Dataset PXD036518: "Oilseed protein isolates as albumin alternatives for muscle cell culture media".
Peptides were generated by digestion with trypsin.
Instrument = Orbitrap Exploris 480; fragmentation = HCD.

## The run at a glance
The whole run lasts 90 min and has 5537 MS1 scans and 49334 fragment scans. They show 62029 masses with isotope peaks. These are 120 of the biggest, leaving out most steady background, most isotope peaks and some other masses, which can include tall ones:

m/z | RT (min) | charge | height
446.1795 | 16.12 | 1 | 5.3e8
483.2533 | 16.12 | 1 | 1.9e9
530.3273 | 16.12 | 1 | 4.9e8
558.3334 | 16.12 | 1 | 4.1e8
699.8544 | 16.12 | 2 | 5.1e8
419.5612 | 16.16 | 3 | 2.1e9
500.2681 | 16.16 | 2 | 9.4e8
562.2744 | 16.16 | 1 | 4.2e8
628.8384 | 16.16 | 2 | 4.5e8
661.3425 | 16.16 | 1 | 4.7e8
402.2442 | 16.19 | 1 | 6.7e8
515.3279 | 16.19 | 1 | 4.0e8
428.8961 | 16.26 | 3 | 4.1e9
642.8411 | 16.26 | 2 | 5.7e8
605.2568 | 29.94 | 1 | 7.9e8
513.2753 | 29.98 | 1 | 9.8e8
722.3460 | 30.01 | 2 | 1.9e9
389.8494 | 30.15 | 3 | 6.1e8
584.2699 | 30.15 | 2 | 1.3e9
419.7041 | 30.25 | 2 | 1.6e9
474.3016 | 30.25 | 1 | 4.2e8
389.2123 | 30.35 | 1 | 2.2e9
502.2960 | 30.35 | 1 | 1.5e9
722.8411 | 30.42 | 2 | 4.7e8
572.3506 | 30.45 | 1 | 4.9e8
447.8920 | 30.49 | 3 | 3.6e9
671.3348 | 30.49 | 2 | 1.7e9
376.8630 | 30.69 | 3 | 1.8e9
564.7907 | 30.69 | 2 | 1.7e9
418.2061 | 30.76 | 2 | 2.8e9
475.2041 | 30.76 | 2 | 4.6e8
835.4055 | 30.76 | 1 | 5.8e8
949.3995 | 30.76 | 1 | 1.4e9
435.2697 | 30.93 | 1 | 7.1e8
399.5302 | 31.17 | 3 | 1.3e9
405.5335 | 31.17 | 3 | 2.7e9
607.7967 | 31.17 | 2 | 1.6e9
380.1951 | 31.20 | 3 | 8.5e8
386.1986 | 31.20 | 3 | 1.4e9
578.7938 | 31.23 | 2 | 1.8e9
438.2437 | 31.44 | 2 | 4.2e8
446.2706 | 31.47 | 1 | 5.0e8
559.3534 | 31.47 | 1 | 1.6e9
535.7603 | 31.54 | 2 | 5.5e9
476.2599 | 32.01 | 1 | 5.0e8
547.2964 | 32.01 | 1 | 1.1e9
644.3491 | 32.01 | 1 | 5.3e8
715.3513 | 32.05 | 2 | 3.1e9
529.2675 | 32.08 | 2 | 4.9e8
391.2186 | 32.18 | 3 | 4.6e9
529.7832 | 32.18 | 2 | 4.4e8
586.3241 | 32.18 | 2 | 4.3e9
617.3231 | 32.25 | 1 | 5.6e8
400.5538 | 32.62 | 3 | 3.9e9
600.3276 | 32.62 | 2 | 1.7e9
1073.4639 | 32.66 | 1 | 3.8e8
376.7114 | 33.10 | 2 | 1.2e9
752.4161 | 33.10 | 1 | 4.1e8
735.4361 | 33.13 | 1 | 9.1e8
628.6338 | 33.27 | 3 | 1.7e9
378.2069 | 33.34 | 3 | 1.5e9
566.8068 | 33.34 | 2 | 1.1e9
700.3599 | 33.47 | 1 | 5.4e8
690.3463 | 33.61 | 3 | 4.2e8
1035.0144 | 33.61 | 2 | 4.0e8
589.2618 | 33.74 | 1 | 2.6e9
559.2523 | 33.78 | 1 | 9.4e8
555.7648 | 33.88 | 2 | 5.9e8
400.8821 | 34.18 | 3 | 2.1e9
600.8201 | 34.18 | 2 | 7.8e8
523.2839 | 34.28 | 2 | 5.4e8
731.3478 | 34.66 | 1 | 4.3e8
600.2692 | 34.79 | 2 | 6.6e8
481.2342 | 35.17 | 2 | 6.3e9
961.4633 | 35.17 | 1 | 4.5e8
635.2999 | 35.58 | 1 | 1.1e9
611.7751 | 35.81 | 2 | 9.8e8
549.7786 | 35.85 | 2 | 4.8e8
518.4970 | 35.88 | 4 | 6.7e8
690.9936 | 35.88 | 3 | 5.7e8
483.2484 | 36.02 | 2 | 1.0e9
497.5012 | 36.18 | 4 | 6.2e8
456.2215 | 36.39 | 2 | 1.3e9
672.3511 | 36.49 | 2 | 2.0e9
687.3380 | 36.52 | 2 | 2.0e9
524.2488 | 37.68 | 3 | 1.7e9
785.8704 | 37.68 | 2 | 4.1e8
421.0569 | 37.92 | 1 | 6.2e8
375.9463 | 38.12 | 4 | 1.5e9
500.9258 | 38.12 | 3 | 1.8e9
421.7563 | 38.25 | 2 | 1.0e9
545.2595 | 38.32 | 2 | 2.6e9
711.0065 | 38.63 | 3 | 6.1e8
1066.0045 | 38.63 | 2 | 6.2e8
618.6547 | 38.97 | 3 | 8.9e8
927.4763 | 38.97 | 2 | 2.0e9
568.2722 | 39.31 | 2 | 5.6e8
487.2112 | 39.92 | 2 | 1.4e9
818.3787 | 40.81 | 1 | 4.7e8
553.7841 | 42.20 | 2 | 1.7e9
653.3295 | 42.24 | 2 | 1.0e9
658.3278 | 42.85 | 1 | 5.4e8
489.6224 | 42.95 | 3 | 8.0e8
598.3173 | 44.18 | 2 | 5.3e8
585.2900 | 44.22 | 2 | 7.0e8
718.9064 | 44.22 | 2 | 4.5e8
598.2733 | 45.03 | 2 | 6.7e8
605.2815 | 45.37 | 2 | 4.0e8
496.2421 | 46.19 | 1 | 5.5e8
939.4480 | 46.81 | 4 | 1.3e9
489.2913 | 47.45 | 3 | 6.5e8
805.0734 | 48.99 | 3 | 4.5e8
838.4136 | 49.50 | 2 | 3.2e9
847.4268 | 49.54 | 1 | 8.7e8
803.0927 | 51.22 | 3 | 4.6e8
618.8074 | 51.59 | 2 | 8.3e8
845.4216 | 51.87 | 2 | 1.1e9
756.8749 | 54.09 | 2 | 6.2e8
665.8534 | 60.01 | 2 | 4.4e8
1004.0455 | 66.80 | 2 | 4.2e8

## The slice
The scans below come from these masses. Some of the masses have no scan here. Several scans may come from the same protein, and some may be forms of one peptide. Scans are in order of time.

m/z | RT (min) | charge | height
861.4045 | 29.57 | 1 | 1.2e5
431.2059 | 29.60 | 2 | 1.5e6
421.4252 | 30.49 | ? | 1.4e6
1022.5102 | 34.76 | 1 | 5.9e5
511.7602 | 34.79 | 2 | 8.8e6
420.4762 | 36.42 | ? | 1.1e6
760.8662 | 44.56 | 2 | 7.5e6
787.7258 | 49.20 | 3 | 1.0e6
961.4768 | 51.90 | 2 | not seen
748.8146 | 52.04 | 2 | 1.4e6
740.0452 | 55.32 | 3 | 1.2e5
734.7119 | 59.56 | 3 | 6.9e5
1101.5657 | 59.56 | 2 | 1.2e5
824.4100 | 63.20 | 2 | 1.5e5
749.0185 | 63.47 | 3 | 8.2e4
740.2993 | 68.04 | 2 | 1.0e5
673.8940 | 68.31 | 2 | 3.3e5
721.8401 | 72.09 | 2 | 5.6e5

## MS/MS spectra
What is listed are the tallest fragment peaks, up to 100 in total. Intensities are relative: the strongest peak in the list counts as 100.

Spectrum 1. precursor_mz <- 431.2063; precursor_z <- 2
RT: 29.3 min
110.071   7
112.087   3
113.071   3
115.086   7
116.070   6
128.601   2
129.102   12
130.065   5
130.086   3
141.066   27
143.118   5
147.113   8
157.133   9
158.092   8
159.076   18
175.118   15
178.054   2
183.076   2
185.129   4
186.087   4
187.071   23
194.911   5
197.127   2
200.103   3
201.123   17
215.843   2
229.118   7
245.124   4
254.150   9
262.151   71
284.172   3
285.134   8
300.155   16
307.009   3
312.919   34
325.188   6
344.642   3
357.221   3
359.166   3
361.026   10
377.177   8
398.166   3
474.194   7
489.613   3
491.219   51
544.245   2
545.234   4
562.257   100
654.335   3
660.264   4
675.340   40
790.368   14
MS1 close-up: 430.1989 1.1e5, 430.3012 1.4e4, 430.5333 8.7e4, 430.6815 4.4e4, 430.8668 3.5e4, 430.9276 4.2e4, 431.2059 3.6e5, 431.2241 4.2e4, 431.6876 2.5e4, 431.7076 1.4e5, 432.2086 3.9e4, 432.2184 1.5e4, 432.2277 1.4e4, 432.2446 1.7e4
Annotation:
  175.118 y_1
  262.151 y_2
  377.177 y_3
  491.219 y_4
  562.257 y_5
  675.340 y_6
  790.368 y_7
  187.071 b_2
  300.155 b_3
  158.092 y_1-NH3
  245.124 y_2-NH3
  359.166 y_3-H2O
  474.194 y_4-NH3
  544.245 y_5-H2O
  545.234 y_5-NH3
  159.076 a_2
  157.133 internal-LA-CO
  185.129 internal-LA
  186.087 internal-AN
  201.123 internal-DL-CO
  229.118 internal-DL
  112.087 Imm-R-NH3
Possible sequences:
  ADLANDSR 0.99

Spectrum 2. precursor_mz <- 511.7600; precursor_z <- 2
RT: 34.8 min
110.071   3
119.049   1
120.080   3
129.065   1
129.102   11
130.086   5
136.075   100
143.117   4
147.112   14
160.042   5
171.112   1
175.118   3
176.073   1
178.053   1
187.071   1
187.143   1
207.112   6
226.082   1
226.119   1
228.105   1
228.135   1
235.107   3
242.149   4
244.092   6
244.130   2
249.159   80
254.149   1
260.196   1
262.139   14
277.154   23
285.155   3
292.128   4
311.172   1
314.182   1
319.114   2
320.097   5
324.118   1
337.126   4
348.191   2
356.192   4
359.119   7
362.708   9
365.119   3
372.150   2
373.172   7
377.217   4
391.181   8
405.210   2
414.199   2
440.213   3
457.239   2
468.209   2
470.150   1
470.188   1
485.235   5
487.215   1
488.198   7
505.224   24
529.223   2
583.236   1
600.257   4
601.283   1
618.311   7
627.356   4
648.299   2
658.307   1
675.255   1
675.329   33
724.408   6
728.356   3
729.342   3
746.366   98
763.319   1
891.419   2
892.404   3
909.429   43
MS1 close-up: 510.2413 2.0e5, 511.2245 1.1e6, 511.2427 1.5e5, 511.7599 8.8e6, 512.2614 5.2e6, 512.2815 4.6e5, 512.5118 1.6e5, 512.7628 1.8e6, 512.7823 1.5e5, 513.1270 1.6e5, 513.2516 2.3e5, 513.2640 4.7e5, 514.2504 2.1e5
Annotation:
  147.112 y_1
  262.139 y_2
  391.181 y_3
  505.224 y_4
  618.311 y_5
  675.329 y_6
  746.366 y_7
  909.429 y_8
  277.154 b_2
  348.191 b_3
  405.210 b_4
  129.102 y_1-H2O
  130.086 y_1-NH3
  244.130 y_2-H2O
  373.172 y_3-H2O
  487.215 y_4-H2O
  488.198 y_4-NH3
  601.283 y_5-NH3
  658.307 y_6-NH3
  728.356 y_7-H2O
  729.342 y_7-NH3
  891.419 y_8-H2O
  892.404 y_8-NH3
  249.159 a_2
  377.217 a_4
  129.065 internal-AG
  143.117 internal-GI-CO
  171.112 internal-GI
  207.112 internal-YA-CO
  226.082 internal-NE-H2O
  228.135 internal-IN
  235.107 internal-YA
  242.149 internal-AGI
  244.092 internal-NE
  285.155 internal-GIN
  292.128 internal-YAG
  356.192 internal-AGIN
  359.119 internal-NED
  414.199 internal-GINE
  136.075 Imm-Y
Possible sequences:
  IYAGINEDK 0.99

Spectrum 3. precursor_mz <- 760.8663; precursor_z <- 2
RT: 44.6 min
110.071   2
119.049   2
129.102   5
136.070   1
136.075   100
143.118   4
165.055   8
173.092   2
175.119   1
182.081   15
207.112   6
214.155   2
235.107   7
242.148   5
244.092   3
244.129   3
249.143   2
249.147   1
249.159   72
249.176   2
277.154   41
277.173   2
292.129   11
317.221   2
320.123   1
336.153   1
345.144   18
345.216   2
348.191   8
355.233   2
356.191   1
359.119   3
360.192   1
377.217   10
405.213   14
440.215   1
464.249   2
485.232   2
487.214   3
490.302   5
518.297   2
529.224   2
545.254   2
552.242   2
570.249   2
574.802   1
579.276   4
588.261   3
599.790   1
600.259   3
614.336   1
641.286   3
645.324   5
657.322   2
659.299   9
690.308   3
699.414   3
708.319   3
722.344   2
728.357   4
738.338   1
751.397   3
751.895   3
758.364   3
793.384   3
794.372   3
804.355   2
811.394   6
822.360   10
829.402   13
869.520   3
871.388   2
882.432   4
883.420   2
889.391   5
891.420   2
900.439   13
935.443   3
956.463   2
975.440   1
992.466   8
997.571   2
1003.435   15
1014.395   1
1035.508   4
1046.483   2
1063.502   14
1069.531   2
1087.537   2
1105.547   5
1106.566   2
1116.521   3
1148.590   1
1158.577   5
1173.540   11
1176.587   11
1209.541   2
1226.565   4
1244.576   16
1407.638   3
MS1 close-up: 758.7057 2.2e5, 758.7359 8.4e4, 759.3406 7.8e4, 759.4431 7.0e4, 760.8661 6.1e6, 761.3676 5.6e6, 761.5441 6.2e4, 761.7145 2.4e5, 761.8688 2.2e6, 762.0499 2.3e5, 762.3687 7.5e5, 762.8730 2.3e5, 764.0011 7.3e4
Relative to scan 2, this peptide measures about 498.21 Da heavier. The peaks in common include that scan's b_2, b_3 and b_4. Shifted by that mass: scan 2's y_1 to 645.324 (y_5 here), y_3 to 889.391 (y_7 here), y_4 to 1003.435 (y_8 here), y_5 to 1116.521 (y_9 here), y_6 to 1173.540 (y_10 here).
Annotation:
  182.081 y_1
  345.144 y_2
  645.324 y_5
  889.391 y_7
  1003.435 y_8
  1116.521 y_9
  1173.540 y_10
  1244.576 y_11
  1407.638 y_12
  277.154 b_2
  348.191 b_3
  405.213 b_4
  518.297 b_5
  1105.547 b_10
  1176.587 b_11
  871.388 y_7-H2O
  1226.565 y_11-H2O
  1087.537 b_10-H2O
  1158.577 b_11-H2O
  249.159 a_2
  377.217 a_4
  490.302 a_5
  1148.590 a_11
  173.092 internal-TA
  207.112 internal-YA-CO
  235.107 internal-YA
  242.148 internal-AGI
  244.092 internal-NE
  244.129 internal-DK
  292.129 internal-YAG
  336.153 internal-TAY
  356.191 internal-AGIN
  359.119 internal-NED
  464.249 internal-KTAY
  487.214 internal-NEDK
  136.075 Imm-Y
Possible sequences:
  IYAGINEDKTAYY 0.99

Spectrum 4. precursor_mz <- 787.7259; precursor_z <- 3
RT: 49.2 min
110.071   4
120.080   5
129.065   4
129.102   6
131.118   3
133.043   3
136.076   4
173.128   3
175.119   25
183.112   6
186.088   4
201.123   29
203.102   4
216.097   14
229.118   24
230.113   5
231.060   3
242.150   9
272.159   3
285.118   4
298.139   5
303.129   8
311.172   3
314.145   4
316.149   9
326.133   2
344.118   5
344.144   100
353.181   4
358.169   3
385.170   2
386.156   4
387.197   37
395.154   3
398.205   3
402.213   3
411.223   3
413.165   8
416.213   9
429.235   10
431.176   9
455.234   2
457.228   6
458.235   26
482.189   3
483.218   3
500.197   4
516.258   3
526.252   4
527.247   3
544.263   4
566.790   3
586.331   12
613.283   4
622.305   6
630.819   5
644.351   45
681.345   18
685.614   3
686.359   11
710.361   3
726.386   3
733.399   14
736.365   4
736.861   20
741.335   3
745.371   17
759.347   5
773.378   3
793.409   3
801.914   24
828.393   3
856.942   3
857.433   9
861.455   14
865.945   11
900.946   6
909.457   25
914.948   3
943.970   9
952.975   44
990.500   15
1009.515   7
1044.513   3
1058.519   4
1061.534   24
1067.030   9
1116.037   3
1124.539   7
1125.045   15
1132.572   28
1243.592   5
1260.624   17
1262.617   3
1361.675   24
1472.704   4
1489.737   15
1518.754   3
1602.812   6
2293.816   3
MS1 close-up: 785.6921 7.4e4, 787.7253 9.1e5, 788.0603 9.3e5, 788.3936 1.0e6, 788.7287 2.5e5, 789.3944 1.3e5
Annotation:
  175.119 y_1
  387.197 y_3
  458.235 y_4
  586.331 y_5
  733.399 y_6
  861.455 y_7
  990.500 y_8
  1061.534 y_9
  1132.572 y_10
  566.790 y_10++
  1260.624 y_11
  630.819 y_11++
  1361.675 y_12
  681.345 y_12++
  1489.737 y_13
  745.371 y_13++
  1602.812 y_14
  801.914 y_14++
  865.945 y_15++
  909.457 y_16++
  952.975 y_17++
  1009.515 y_18++
  1067.030 y_19++
  1124.539 y_20++
  229.118 b_2
  344.144 b_3
  457.228 b_4
  544.263 b_5
  759.347 b_7
  1044.513 y_9-NH3
  1243.592 y_11-NH3
  622.305 y_11-NH3++
  1472.704 y_13-NH3
  736.365 y_13-H2O++
  736.861 y_13-NH3++
  793.409 y_14-NH3++
  856.942 y_15-H2O++
  857.433 y_15-NH3++
  900.946 y_16-NH3++
  1058.519 y_19-NH3++
  1116.037 y_20-NH3++
  326.133 b_3-H2O
  526.252 b_5-H2O
  613.283 b_6-H2O
  741.335 b_7-H2O
  201.123 a_2
  316.149 a_3
  429.235 a_4
  216.097 internal-SQ
  230.113 internal-QT
  231.060 internal-DD
  242.150 internal-QL
  285.118 internal-SSQ-H2O
  303.129 internal-SSQ
  358.169 internal-QTQ
  416.213 internal-LSSQ
  431.176 internal-DDLS
  120.080 Imm-F
  1125.045 y_20++ iso1
Possible sequences:
  IDDLSSQLQTQAAEQFKAPDR 0.99

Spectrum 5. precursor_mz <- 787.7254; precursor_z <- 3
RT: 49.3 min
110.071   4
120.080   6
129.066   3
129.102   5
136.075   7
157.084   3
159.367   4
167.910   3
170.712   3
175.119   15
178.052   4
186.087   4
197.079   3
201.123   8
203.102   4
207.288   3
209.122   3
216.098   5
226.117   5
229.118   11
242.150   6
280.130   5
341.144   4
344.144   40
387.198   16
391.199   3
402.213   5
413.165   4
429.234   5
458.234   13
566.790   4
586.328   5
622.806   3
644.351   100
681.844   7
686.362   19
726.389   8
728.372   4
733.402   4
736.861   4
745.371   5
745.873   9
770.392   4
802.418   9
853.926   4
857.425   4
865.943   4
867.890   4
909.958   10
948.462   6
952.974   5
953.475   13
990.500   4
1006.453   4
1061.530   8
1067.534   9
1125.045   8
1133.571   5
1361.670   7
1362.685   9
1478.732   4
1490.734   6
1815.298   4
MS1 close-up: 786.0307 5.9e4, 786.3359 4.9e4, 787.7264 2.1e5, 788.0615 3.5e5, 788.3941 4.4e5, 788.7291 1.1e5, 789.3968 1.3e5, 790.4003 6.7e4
The same precursor as scan 4 and at about the same time. The peaks in common include that scan's y_6, y_8, y_9, y_10++, y_12, y_13++, y_15++ and y_17++.
Annotation:
  175.119 y_1
  387.198 y_3
  458.234 y_4
  586.328 y_5
  733.402 y_6
  990.500 y_8
  1061.530 y_9
  566.790 y_10++
  1361.670 y_12
  745.371 y_13++
  865.943 y_15++
  952.974 y_17++
  229.118 b_2
  344.144 b_3
  736.861 y_13-NH3++
  857.425 y_15-NH3++
  201.123 a_2
  120.080 Imm-F
  1362.685 y_12 iso1
Possible sequences:
  IDDLSSQLQTQAAEQFKAPDR 0.99

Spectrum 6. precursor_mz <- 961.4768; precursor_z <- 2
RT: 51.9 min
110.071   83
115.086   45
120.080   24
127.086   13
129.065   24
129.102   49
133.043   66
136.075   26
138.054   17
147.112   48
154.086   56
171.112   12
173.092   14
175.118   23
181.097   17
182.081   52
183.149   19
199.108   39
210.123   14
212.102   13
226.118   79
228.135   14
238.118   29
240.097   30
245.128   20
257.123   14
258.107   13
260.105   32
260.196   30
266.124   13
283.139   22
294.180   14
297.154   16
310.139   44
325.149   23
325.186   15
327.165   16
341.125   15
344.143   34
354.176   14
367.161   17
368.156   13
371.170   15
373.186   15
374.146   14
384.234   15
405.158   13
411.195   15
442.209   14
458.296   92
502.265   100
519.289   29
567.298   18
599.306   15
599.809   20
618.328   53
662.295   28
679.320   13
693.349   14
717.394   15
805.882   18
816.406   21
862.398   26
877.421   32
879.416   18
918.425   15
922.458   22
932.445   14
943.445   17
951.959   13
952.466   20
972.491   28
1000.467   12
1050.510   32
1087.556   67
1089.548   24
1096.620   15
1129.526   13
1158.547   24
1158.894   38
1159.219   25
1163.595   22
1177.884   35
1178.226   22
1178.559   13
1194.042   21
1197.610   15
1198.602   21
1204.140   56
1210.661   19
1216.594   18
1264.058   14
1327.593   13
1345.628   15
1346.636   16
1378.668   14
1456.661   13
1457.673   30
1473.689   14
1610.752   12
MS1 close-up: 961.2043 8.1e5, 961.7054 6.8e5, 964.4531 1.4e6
Relative to scan 5, the neutral mass is about 439.22 Da lighter. Shared peaks include that scan's b_3. Shifted by that mass: scan 5's y_5 to 147.112 (y_1 here), y_6 to 294.180 (y_2 here), y_12 to 922.458 (y_8 here).
Annotation:
  147.112 y_1
  294.180 y_2
  693.349 y_6
  922.458 y_8
  1050.510 y_9
  1163.595 y_10
  344.143 b_3
  129.102 y_1-H2O
  1610.752 b_15-H2O
  952.466 p-H2O++
  120.080 Imm-F
Possible sequences:
  IDDLSSQLQTQAAEQFK 0.80
  something else 0.20

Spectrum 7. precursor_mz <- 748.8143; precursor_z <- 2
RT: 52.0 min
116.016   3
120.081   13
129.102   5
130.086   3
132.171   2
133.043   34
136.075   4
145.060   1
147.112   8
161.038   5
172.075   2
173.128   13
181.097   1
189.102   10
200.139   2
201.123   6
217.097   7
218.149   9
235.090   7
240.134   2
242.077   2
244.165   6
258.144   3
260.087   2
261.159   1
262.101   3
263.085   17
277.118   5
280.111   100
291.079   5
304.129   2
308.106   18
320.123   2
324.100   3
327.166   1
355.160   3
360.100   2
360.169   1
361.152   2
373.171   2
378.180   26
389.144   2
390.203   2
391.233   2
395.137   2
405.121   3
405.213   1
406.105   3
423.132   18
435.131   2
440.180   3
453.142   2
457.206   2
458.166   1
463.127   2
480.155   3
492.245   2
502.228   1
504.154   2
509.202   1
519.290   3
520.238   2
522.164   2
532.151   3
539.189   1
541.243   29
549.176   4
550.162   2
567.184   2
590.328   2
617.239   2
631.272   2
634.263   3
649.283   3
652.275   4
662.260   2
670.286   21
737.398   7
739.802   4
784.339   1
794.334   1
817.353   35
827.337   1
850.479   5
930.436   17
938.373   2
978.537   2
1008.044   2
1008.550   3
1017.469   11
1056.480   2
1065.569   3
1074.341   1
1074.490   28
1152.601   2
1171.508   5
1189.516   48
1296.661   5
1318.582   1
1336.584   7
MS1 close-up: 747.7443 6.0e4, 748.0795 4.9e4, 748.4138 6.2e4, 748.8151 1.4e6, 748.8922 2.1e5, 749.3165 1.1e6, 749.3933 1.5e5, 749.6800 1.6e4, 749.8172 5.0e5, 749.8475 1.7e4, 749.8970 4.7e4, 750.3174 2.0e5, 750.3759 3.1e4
Annotation:
  147.112 y_1
  218.149 y_2
  378.180 y_3
  541.243 y_4
  670.286 y_5
  817.353 y_6
  930.436 y_7
  1017.469 y_8
  1074.490 y_9
  1189.516 y_10
  1336.584 y_11
  308.106 b_2
  423.132 b_3
  480.155 b_4
  567.184 b_5
  827.337 b_7
  129.102 y_1-H2O
  130.086 y_1-NH3
  200.139 y_2-H2O
  201.123 y_2-NH3
  360.169 y_3-H2O
  361.152 y_3-NH3
  652.275 y_5-H2O
  457.206 y_7-NH3++
  1056.480 y_9-H2O
  1171.508 y_10-H2O
  1318.582 y_11-H2O
  405.121 b_3-H2O
  549.176 b_5-H2O
  662.260 b_6-H2O
  938.373 b_8-H2O
  133.043 a_1
  280.111 a_2
  395.137 a_3
  539.189 a_5
  739.802 p-H2O++
  145.060 internal-GS
  240.134 internal-GSL-H2O
  242.077 internal-DGS-H2O
  258.144 internal-GSL
  260.087 internal-DGS
  261.159 internal-LF
  277.118 internal-FE
  320.123 internal-FDG
  324.100 internal-YC[Carbamidomethyl]
  373.171 internal-DGSL
  390.203 internal-LFE
  405.213 internal-GSLF
  435.131 internal-EYC[Carbamidomethyl]-H2O
  440.180 internal-FEY
  453.142 internal-EYC[Carbamidomethyl]
  120.081 Imm-F
  136.075 Imm-Y
Possible sequences:
  C[Carbamidomethyl]FDGSLFEYC[Carbamidomethyl]AK 0.99

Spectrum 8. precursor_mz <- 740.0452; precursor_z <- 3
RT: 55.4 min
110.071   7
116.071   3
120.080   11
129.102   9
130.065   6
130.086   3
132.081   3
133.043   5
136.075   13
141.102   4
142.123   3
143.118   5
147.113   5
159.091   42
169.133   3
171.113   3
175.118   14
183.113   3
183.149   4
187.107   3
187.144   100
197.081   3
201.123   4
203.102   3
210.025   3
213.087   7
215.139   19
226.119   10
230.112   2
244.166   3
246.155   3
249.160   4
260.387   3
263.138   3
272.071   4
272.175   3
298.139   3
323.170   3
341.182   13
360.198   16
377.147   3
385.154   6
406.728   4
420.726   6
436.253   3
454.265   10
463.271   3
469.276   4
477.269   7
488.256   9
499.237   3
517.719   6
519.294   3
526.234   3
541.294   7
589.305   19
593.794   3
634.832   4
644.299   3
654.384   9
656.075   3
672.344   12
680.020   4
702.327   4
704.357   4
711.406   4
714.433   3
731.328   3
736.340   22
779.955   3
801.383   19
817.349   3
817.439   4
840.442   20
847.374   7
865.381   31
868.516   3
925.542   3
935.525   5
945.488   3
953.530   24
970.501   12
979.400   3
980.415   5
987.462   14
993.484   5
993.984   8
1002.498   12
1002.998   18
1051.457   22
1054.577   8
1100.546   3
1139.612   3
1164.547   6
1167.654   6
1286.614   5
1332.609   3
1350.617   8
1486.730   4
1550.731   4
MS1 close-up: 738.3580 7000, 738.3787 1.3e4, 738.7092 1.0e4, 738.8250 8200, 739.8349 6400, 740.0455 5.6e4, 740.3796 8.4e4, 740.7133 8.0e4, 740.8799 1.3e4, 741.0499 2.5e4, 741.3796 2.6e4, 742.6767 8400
Annotation:
  175.118 y_1
  360.198 y_3
  488.256 y_4
  589.305 y_5
  736.340 y_6
  865.381 y_7
  1051.457 y_8
  526.234 y_8++
  1164.547 y_9
  1350.617 y_11
  1550.731 y_13
  1002.498 y_17++
  215.139 b_2
  868.516 b_8
  925.542 b_9
  463.271 b_9++
  1054.577 b_10
  1167.654 b_11
  672.344 y_6-CH4SO
  801.383 y_7-CH4SO
  847.374 y_7-H2O
  987.462 y_8-CH4SO
  517.719 y_8-NH3++
  1100.546 y_9-CH4SO
  1286.614 y_11-CH4SO
  1332.609 y_11-H2O
  1486.730 y_13-CH4SO
  970.501 y_17-CH4SO++
  993.484 y_17-H2O++
  993.984 y_17-NH3++
  454.265 b_9-H2O++
  187.144 a_2
  143.118 internal-LG-CO
  171.113 internal-LG
  183.113 internal-LS-H2O
  201.123 internal-LS
  213.087 internal-PD
  230.112 internal-TQ
  341.182 internal-PDK
  377.147 internal-M[Oxidation]TQ
  541.294 internal-PDKLS
  654.384 internal-PDKLSL
  159.091 Imm-W
  1002.998 y_17++ iso1
Possible sequences:
  TLPDKLSLGELWEM[Oxidation]TQGQR 0.99

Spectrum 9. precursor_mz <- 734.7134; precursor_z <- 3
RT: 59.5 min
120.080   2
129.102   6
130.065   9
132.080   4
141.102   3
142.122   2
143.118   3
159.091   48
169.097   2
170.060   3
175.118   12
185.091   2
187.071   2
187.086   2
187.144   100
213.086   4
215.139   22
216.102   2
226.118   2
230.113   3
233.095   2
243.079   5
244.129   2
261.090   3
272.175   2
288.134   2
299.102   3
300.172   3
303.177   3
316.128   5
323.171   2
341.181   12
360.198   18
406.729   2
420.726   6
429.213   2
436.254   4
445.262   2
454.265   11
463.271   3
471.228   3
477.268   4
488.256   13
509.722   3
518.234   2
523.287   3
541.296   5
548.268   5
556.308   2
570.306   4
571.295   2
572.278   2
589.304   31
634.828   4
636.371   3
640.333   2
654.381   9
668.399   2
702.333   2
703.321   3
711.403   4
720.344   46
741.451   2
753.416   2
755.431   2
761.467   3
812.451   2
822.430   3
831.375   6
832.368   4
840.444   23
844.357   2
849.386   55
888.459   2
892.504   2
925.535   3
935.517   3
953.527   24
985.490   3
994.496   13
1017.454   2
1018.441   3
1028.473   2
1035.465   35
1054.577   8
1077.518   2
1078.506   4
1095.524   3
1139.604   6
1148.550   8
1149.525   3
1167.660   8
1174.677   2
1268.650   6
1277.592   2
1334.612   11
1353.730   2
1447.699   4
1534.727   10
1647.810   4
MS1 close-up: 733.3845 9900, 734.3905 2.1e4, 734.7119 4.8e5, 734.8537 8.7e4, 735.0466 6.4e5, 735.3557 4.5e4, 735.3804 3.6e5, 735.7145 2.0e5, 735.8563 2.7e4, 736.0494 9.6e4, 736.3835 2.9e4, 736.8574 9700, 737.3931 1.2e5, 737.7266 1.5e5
Relative to scan 8, this peptide measures about 16.00 Da lighter. Recurring here: that scan's b_9, b_9++, b_10, b_11, y_1, y_3, y_4 and y_5. Shifted by that mass, divided by the ion's charge: scan 8's y_6 to 720.344, y_7 to 849.386, y_8 to 1035.465, y_8++ to 518.234, y_9 to 1148.550.
Annotation:
  175.118 y_1
  303.177 y_2
  360.198 y_3
  488.256 y_4
  589.304 y_5
  720.344 y_6
  849.386 y_7
  1035.465 y_8
  518.234 y_8++
  1148.550 y_9
  1277.592 y_10
  1334.612 y_11
  1447.699 y_12
  1534.727 y_13
  1647.810 y_14
  888.459 y_15++
  994.496 y_17++
  215.139 b_2
  668.399 b_6
  755.431 b_7
  925.535 b_9
  463.271 b_9++
  1054.577 b_10
  1167.660 b_11
  1353.730 b_12
  471.228 y_4-NH3
  571.295 y_5-H2O
  572.278 y_5-NH3
  702.333 y_6-H2O
  703.321 y_6-NH3
  831.375 y_7-H2O
  832.368 y_7-NH3
  1017.454 y_8-H2O
  1018.441 y_8-NH3
  509.722 y_8-NH3++
  985.490 y_17-H2O++
  454.265 b_9-H2O++
  187.144 a_2
  185.091 internal-PD-CO
  187.071 internal-GE
  213.086 internal-PD
  230.113 internal-TQ
  233.095 internal-MT
  243.079 internal-EM-H2O
  244.129 internal-DK
  261.090 internal-EM
  272.175 internal-LW-CO
  288.134 internal-WE-CO
  300.172 internal-LW
  316.128 internal-WE
  341.181 internal-PDK
  429.213 internal-ELW
  541.296 internal-PDKLS
  654.381 internal-PDKLSL
  159.091 Imm-W
Possible sequences:
  TLPDKLSLGELWEMTQGQR 0.99

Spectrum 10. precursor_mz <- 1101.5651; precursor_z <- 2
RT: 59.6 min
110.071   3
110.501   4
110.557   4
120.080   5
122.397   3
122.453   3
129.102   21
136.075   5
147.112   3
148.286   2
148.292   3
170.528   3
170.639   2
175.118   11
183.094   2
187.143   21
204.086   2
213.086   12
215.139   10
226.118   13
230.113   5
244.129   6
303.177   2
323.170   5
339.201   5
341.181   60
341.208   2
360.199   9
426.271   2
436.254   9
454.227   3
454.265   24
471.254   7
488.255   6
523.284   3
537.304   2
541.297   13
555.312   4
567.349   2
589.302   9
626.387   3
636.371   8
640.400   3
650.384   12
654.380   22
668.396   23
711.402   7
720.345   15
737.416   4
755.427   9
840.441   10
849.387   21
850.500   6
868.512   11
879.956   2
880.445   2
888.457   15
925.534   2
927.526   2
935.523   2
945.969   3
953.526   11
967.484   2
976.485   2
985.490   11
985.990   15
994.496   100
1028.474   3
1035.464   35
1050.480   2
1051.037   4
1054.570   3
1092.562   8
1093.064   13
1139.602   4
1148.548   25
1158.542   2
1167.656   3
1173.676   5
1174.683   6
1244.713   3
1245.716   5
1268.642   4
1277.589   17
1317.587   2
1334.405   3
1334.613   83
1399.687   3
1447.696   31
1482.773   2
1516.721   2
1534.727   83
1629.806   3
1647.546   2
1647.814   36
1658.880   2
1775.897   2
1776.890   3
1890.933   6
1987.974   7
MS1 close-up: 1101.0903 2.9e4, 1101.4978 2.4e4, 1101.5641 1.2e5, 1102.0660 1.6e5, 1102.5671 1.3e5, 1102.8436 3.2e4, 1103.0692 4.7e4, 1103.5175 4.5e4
Same neutral mass as scan 9, in a different charge state and at about the same time. Shared peaks include scan 9's y_9, y_10, y_11, y_12, y_13, y_14, y_15++ and y_17++.
Annotation:
  175.118 y_1
  303.177 y_2
  360.199 y_3
  488.255 y_4
  589.302 y_5
  720.345 y_6
  849.387 y_7
  1035.464 y_8
  1148.548 y_9
  1277.589 y_10
  1334.613 y_11
  1447.696 y_12
  1534.727 y_13
  1647.814 y_14
  1775.897 y_15
  888.457 y_15++
  1890.933 y_16
  945.969 y_16++
  1987.974 y_17
  994.496 y_17++
  1051.037 y_18++
  215.139 b_2
  555.312 b_5
  668.396 b_6
  755.427 b_7
  868.512 b_8
  925.534 b_9
  1054.570 b_10
  1167.656 b_11
  1482.773 b_13
  1317.587 y_11-NH3
  1516.721 y_13-H2O
  1629.806 y_14-H2O
  985.490 y_17-H2O++
  985.990 y_17-NH3++
  537.304 b_5-H2O
  650.384 b_6-H2O
  737.416 b_7-H2O
  850.500 b_8-H2O
  454.265 b_9-H2O++
  187.143 a_2
  640.400 a_6
  1092.562 p-H2O++
  213.086 internal-PD
  230.113 internal-TQ
  244.129 internal-DK
  341.181 internal-PDK
  541.297 internal-PDKLS
  654.380 internal-PDKLSL
  1093.064 p-H2O++ iso1
  1776.890 y_15 iso1
Possible sequences:
  TLPDKLSLGELWEMTQGQR 0.99

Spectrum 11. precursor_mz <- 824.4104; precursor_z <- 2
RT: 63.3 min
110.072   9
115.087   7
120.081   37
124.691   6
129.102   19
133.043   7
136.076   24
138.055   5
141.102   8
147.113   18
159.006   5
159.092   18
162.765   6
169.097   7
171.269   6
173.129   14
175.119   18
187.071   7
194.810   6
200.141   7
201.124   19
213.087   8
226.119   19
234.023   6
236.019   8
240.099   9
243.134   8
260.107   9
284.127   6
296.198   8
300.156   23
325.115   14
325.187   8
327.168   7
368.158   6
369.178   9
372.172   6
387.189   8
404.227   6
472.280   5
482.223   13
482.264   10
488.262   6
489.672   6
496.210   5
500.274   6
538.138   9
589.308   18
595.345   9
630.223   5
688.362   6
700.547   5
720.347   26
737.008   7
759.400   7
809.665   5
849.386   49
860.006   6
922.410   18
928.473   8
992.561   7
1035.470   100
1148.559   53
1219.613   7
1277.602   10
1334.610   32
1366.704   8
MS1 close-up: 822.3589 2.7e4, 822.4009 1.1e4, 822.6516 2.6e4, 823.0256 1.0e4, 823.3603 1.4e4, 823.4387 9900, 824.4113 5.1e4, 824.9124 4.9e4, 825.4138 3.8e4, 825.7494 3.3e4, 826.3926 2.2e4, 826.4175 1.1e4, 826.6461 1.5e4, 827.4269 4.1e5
Compared with scan 10, this peptide measures about 554.31 Da lighter. Recurring here: scan 10's y_4, y_5, y_6, y_7, y_8, y_9, y_10 and y_11. Shifted by that mass: that scan's b_7 to 201.124 (b_2 here), b_13 to 928.473 (b_8 here).
Annotation:
  175.119 y_1
  488.262 y_4
  589.308 y_5
  720.347 y_6
  849.386 y_7
  1035.470 y_8
  1148.559 y_9
  1277.602 y_10
  1334.610 y_11
  201.124 b_2
  500.274 b_5
  928.473 b_8
  296.198 b_3-H2O
  482.264 b_5-H2O
  595.345 b_6-H2O
  173.129 a_2
  472.280 a_5
  187.071 internal-GE
  243.134 internal-EL
  300.156 internal-LGE
  387.189 internal-SLGE
  159.092 Imm-W
Possible sequences:
  LSLGELWEMTQGQR 0.99

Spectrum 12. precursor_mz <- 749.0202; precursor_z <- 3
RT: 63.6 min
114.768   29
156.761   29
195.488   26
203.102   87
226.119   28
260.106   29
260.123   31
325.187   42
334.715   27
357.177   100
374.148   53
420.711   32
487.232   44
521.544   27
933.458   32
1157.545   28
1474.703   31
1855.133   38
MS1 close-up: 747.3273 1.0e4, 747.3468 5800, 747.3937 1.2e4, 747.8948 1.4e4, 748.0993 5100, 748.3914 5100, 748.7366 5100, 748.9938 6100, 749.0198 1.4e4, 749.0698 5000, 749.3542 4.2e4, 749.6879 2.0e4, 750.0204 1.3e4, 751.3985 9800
Annotation: no ion series assigned
Possible sequences: unidentified

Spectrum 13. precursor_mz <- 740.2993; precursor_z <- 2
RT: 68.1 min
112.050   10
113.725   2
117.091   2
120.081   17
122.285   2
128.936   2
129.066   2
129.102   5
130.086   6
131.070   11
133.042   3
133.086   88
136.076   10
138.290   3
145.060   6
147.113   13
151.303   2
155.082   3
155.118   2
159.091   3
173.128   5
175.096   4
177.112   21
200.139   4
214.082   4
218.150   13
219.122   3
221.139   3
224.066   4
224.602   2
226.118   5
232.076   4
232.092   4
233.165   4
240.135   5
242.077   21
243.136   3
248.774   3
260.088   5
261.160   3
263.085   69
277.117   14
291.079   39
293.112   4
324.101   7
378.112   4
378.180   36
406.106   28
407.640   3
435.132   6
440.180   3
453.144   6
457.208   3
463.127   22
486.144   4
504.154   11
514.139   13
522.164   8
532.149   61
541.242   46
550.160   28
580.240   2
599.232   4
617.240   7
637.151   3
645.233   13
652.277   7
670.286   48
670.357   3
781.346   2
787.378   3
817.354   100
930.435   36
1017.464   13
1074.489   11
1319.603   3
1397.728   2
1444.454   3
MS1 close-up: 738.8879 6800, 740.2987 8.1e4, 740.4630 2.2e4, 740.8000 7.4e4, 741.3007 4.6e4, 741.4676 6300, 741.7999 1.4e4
Relative to scan 7, this peptide measures about 17.03 Da lighter. The peaks in common include scan 7's y_2, y_3, y_4, y_5, y_6, y_7, y_8 and y_9. Shifted by that mass: that scan's b_2 to 291.079, b_3 to 406.106, b_4 to 463.127, b_5 to 550.160.
Annotation:
  147.113 y_1
  218.150 y_2
  378.180 y_3
  541.242 y_4
  670.286 y_5
  817.354 y_6
  930.435 y_7
  1017.464 y_8
  1074.489 y_9
  291.079 b_2
  406.106 b_3
  463.127 b_4
  550.160 b_5
  129.102 y_1-H2O
  130.086 y_1-NH3
  200.139 y_2-H2O
  652.277 y_5-H2O
  457.208 y_7-NH3++
  532.149 b_5-H2O
  645.233 b_6-H2O
  263.085 a_2
  378.112 a_3
  435.132 a_4
  522.164 a_5
  145.060 internal-GS
  232.076 internal-C[Carbamidomethyl]A
  233.165 internal-LF-CO
  242.077 internal-DGS-H2O
  260.088 internal-DGS
  261.160 internal-LF
  277.117 internal-FE
  293.112 internal-EY
  324.101 internal-YC[Carbamidomethyl]
  440.180 internal-FEY
  453.144 internal-EYC[Carbamidomethyl]
  120.081 Imm-F
  133.042 Imm-C(cam)
  136.076 Imm-Y
Possible sequences:
  C[Pyro-carbamidomethyl]FDGSLFEYC[Carbamidomethyl]AK 0.75
  something else 0.25

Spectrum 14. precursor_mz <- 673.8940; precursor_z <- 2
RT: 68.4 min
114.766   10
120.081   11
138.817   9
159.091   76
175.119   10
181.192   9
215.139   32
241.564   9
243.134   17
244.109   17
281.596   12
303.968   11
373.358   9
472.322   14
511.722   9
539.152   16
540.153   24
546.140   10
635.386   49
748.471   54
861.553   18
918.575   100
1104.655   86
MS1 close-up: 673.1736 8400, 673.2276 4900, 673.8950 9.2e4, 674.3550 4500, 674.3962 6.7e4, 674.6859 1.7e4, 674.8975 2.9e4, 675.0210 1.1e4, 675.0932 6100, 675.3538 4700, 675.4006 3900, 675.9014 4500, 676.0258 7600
Annotation:
  175.119 y_1
  472.322 y_4
  635.386 y_5
  748.471 y_6
  861.553 y_7
  918.575 y_8
  1104.655 y_9
  243.134 b_2
  215.139 a_2
  244.109 internal-WG
  159.091 Imm-W
Possible sequences:
  IEWGLLYLLAR 0.99

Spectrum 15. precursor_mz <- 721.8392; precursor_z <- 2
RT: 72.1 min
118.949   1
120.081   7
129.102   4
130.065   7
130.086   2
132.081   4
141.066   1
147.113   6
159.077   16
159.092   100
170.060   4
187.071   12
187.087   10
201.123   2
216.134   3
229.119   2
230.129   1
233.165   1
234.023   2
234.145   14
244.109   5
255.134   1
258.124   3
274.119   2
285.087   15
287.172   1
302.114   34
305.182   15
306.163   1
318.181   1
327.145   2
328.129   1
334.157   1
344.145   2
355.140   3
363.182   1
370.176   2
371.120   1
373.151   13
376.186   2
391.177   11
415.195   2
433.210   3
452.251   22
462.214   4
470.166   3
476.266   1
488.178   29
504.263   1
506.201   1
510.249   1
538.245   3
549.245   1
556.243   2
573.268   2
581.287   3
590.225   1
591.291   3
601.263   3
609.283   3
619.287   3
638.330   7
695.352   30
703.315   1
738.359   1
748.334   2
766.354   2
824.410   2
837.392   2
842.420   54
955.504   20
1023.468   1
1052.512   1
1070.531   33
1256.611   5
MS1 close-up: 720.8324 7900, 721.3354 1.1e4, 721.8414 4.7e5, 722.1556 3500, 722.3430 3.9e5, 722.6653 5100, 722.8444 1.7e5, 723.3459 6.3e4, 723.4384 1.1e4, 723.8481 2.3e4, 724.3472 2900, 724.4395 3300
Annotation:
  147.113 y_1
  234.145 y_2
  305.182 y_3
  452.251 y_4
  638.330 y_5
  695.352 y_6
  842.420 y_7
  955.504 y_8
  1070.531 y_9
  1256.611 y_10
  187.071 b_2
  373.151 b_3
  488.178 b_4
  601.263 b_5
  748.334 b_6
  129.102 y_1-H2O
  130.086 y_1-NH3
  216.134 y_2-H2O
  287.172 y_3-H2O
  824.410 y_7-H2O
  1052.512 y_9-H2O
  355.140 b_3-H2O
  470.166 b_4-H2O
  159.077 a_2
  573.268 a_5
  201.123 internal-DI-CO
  229.119 internal-DI
  230.129 internal-AW-CO
  244.109 internal-GW
  258.124 internal-AW
  274.119 internal-WD-CO
  302.114 internal-WD
  318.181 internal-IFG
  334.157 internal-WF
  376.186 internal-DIF
  391.177 internal-FGW
  415.195 internal-WDI
  433.210 internal-DIFG
  462.214 internal-GWFA
  504.263 internal-IFGW
  538.245 internal-FGWF
  120.081 Imm-F
  159.092 Imm-W
Possible sequences:
  DAWDIFGWFASK 0.99

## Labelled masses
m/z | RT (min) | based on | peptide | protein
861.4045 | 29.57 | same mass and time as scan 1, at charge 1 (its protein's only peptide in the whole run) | ADLANDSR | hypothetical protein (A0A816KHR1) (rests on one peptide)
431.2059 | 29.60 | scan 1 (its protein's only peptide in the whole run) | ADLANDSR | hypothetical protein (A0A816KHR1) (rests on one peptide)
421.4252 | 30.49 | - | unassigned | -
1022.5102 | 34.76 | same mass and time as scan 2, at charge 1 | IYAGINEDK | Uncharacterized protein (A0ABQ8BDR6)
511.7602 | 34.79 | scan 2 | IYAGINEDK | Uncharacterized protein (A0ABQ8BDR6)
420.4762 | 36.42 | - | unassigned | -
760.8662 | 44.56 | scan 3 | IYAGINEDKTAYY | Uncharacterized protein (A0ABQ8BDR6)
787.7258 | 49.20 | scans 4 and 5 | IDDLSSQLQTQAAEQFKAPDR | hypothetical protein (A0A817BLH5)
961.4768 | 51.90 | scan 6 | IDDLSSQLQTQAAEQFK (uncertain) | hypothetical protein (A0A817BLH5), if the peptide is right
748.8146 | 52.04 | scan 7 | C[Carbamidomethyl]FDGSLFEYC[Carbamidomethyl]AK | Uncharacterized protein (A0ABQ8BDR6)
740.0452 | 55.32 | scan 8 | TLPDKLSLGELWEM[Oxidation]TQGQR | Uncharacterized protein (A0ABQ8BDR6)
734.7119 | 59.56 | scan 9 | TLPDKLSLGELWEMTQGQR | Uncharacterized protein (A0ABQ8BDR6)
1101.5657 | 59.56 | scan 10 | TLPDKLSLGELWEMTQGQR | Uncharacterized protein (A0ABQ8BDR6)
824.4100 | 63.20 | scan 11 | LSLGELWEMTQGQR | Uncharacterized protein (A0ABQ8BDR6)
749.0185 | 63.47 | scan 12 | unassigned | -
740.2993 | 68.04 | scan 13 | C[Pyro-carbamidomethyl]FDGSLFEYC[Carbamidomethyl]AK (uncertain) | Uncharacterized protein (A0ABQ8BDR6), if the peptide is right
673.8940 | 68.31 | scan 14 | IEWGLLYLLAR | Uncharacterized protein (A0ABQ8BDR6)
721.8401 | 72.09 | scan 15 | DAWDIFGWFASK | Uncharacterized protein (A0ABQ8BDR6)

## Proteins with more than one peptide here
- Scans 2, 3, 7, 8, 9, 10, 11, 14 and 15: 7 peptides of Uncharacterized protein (HID58_041894, A0ABQ8BDR6). These scans cover residues 136-177 and 191-215 of its 215 residues. Scan 13 may belong here too.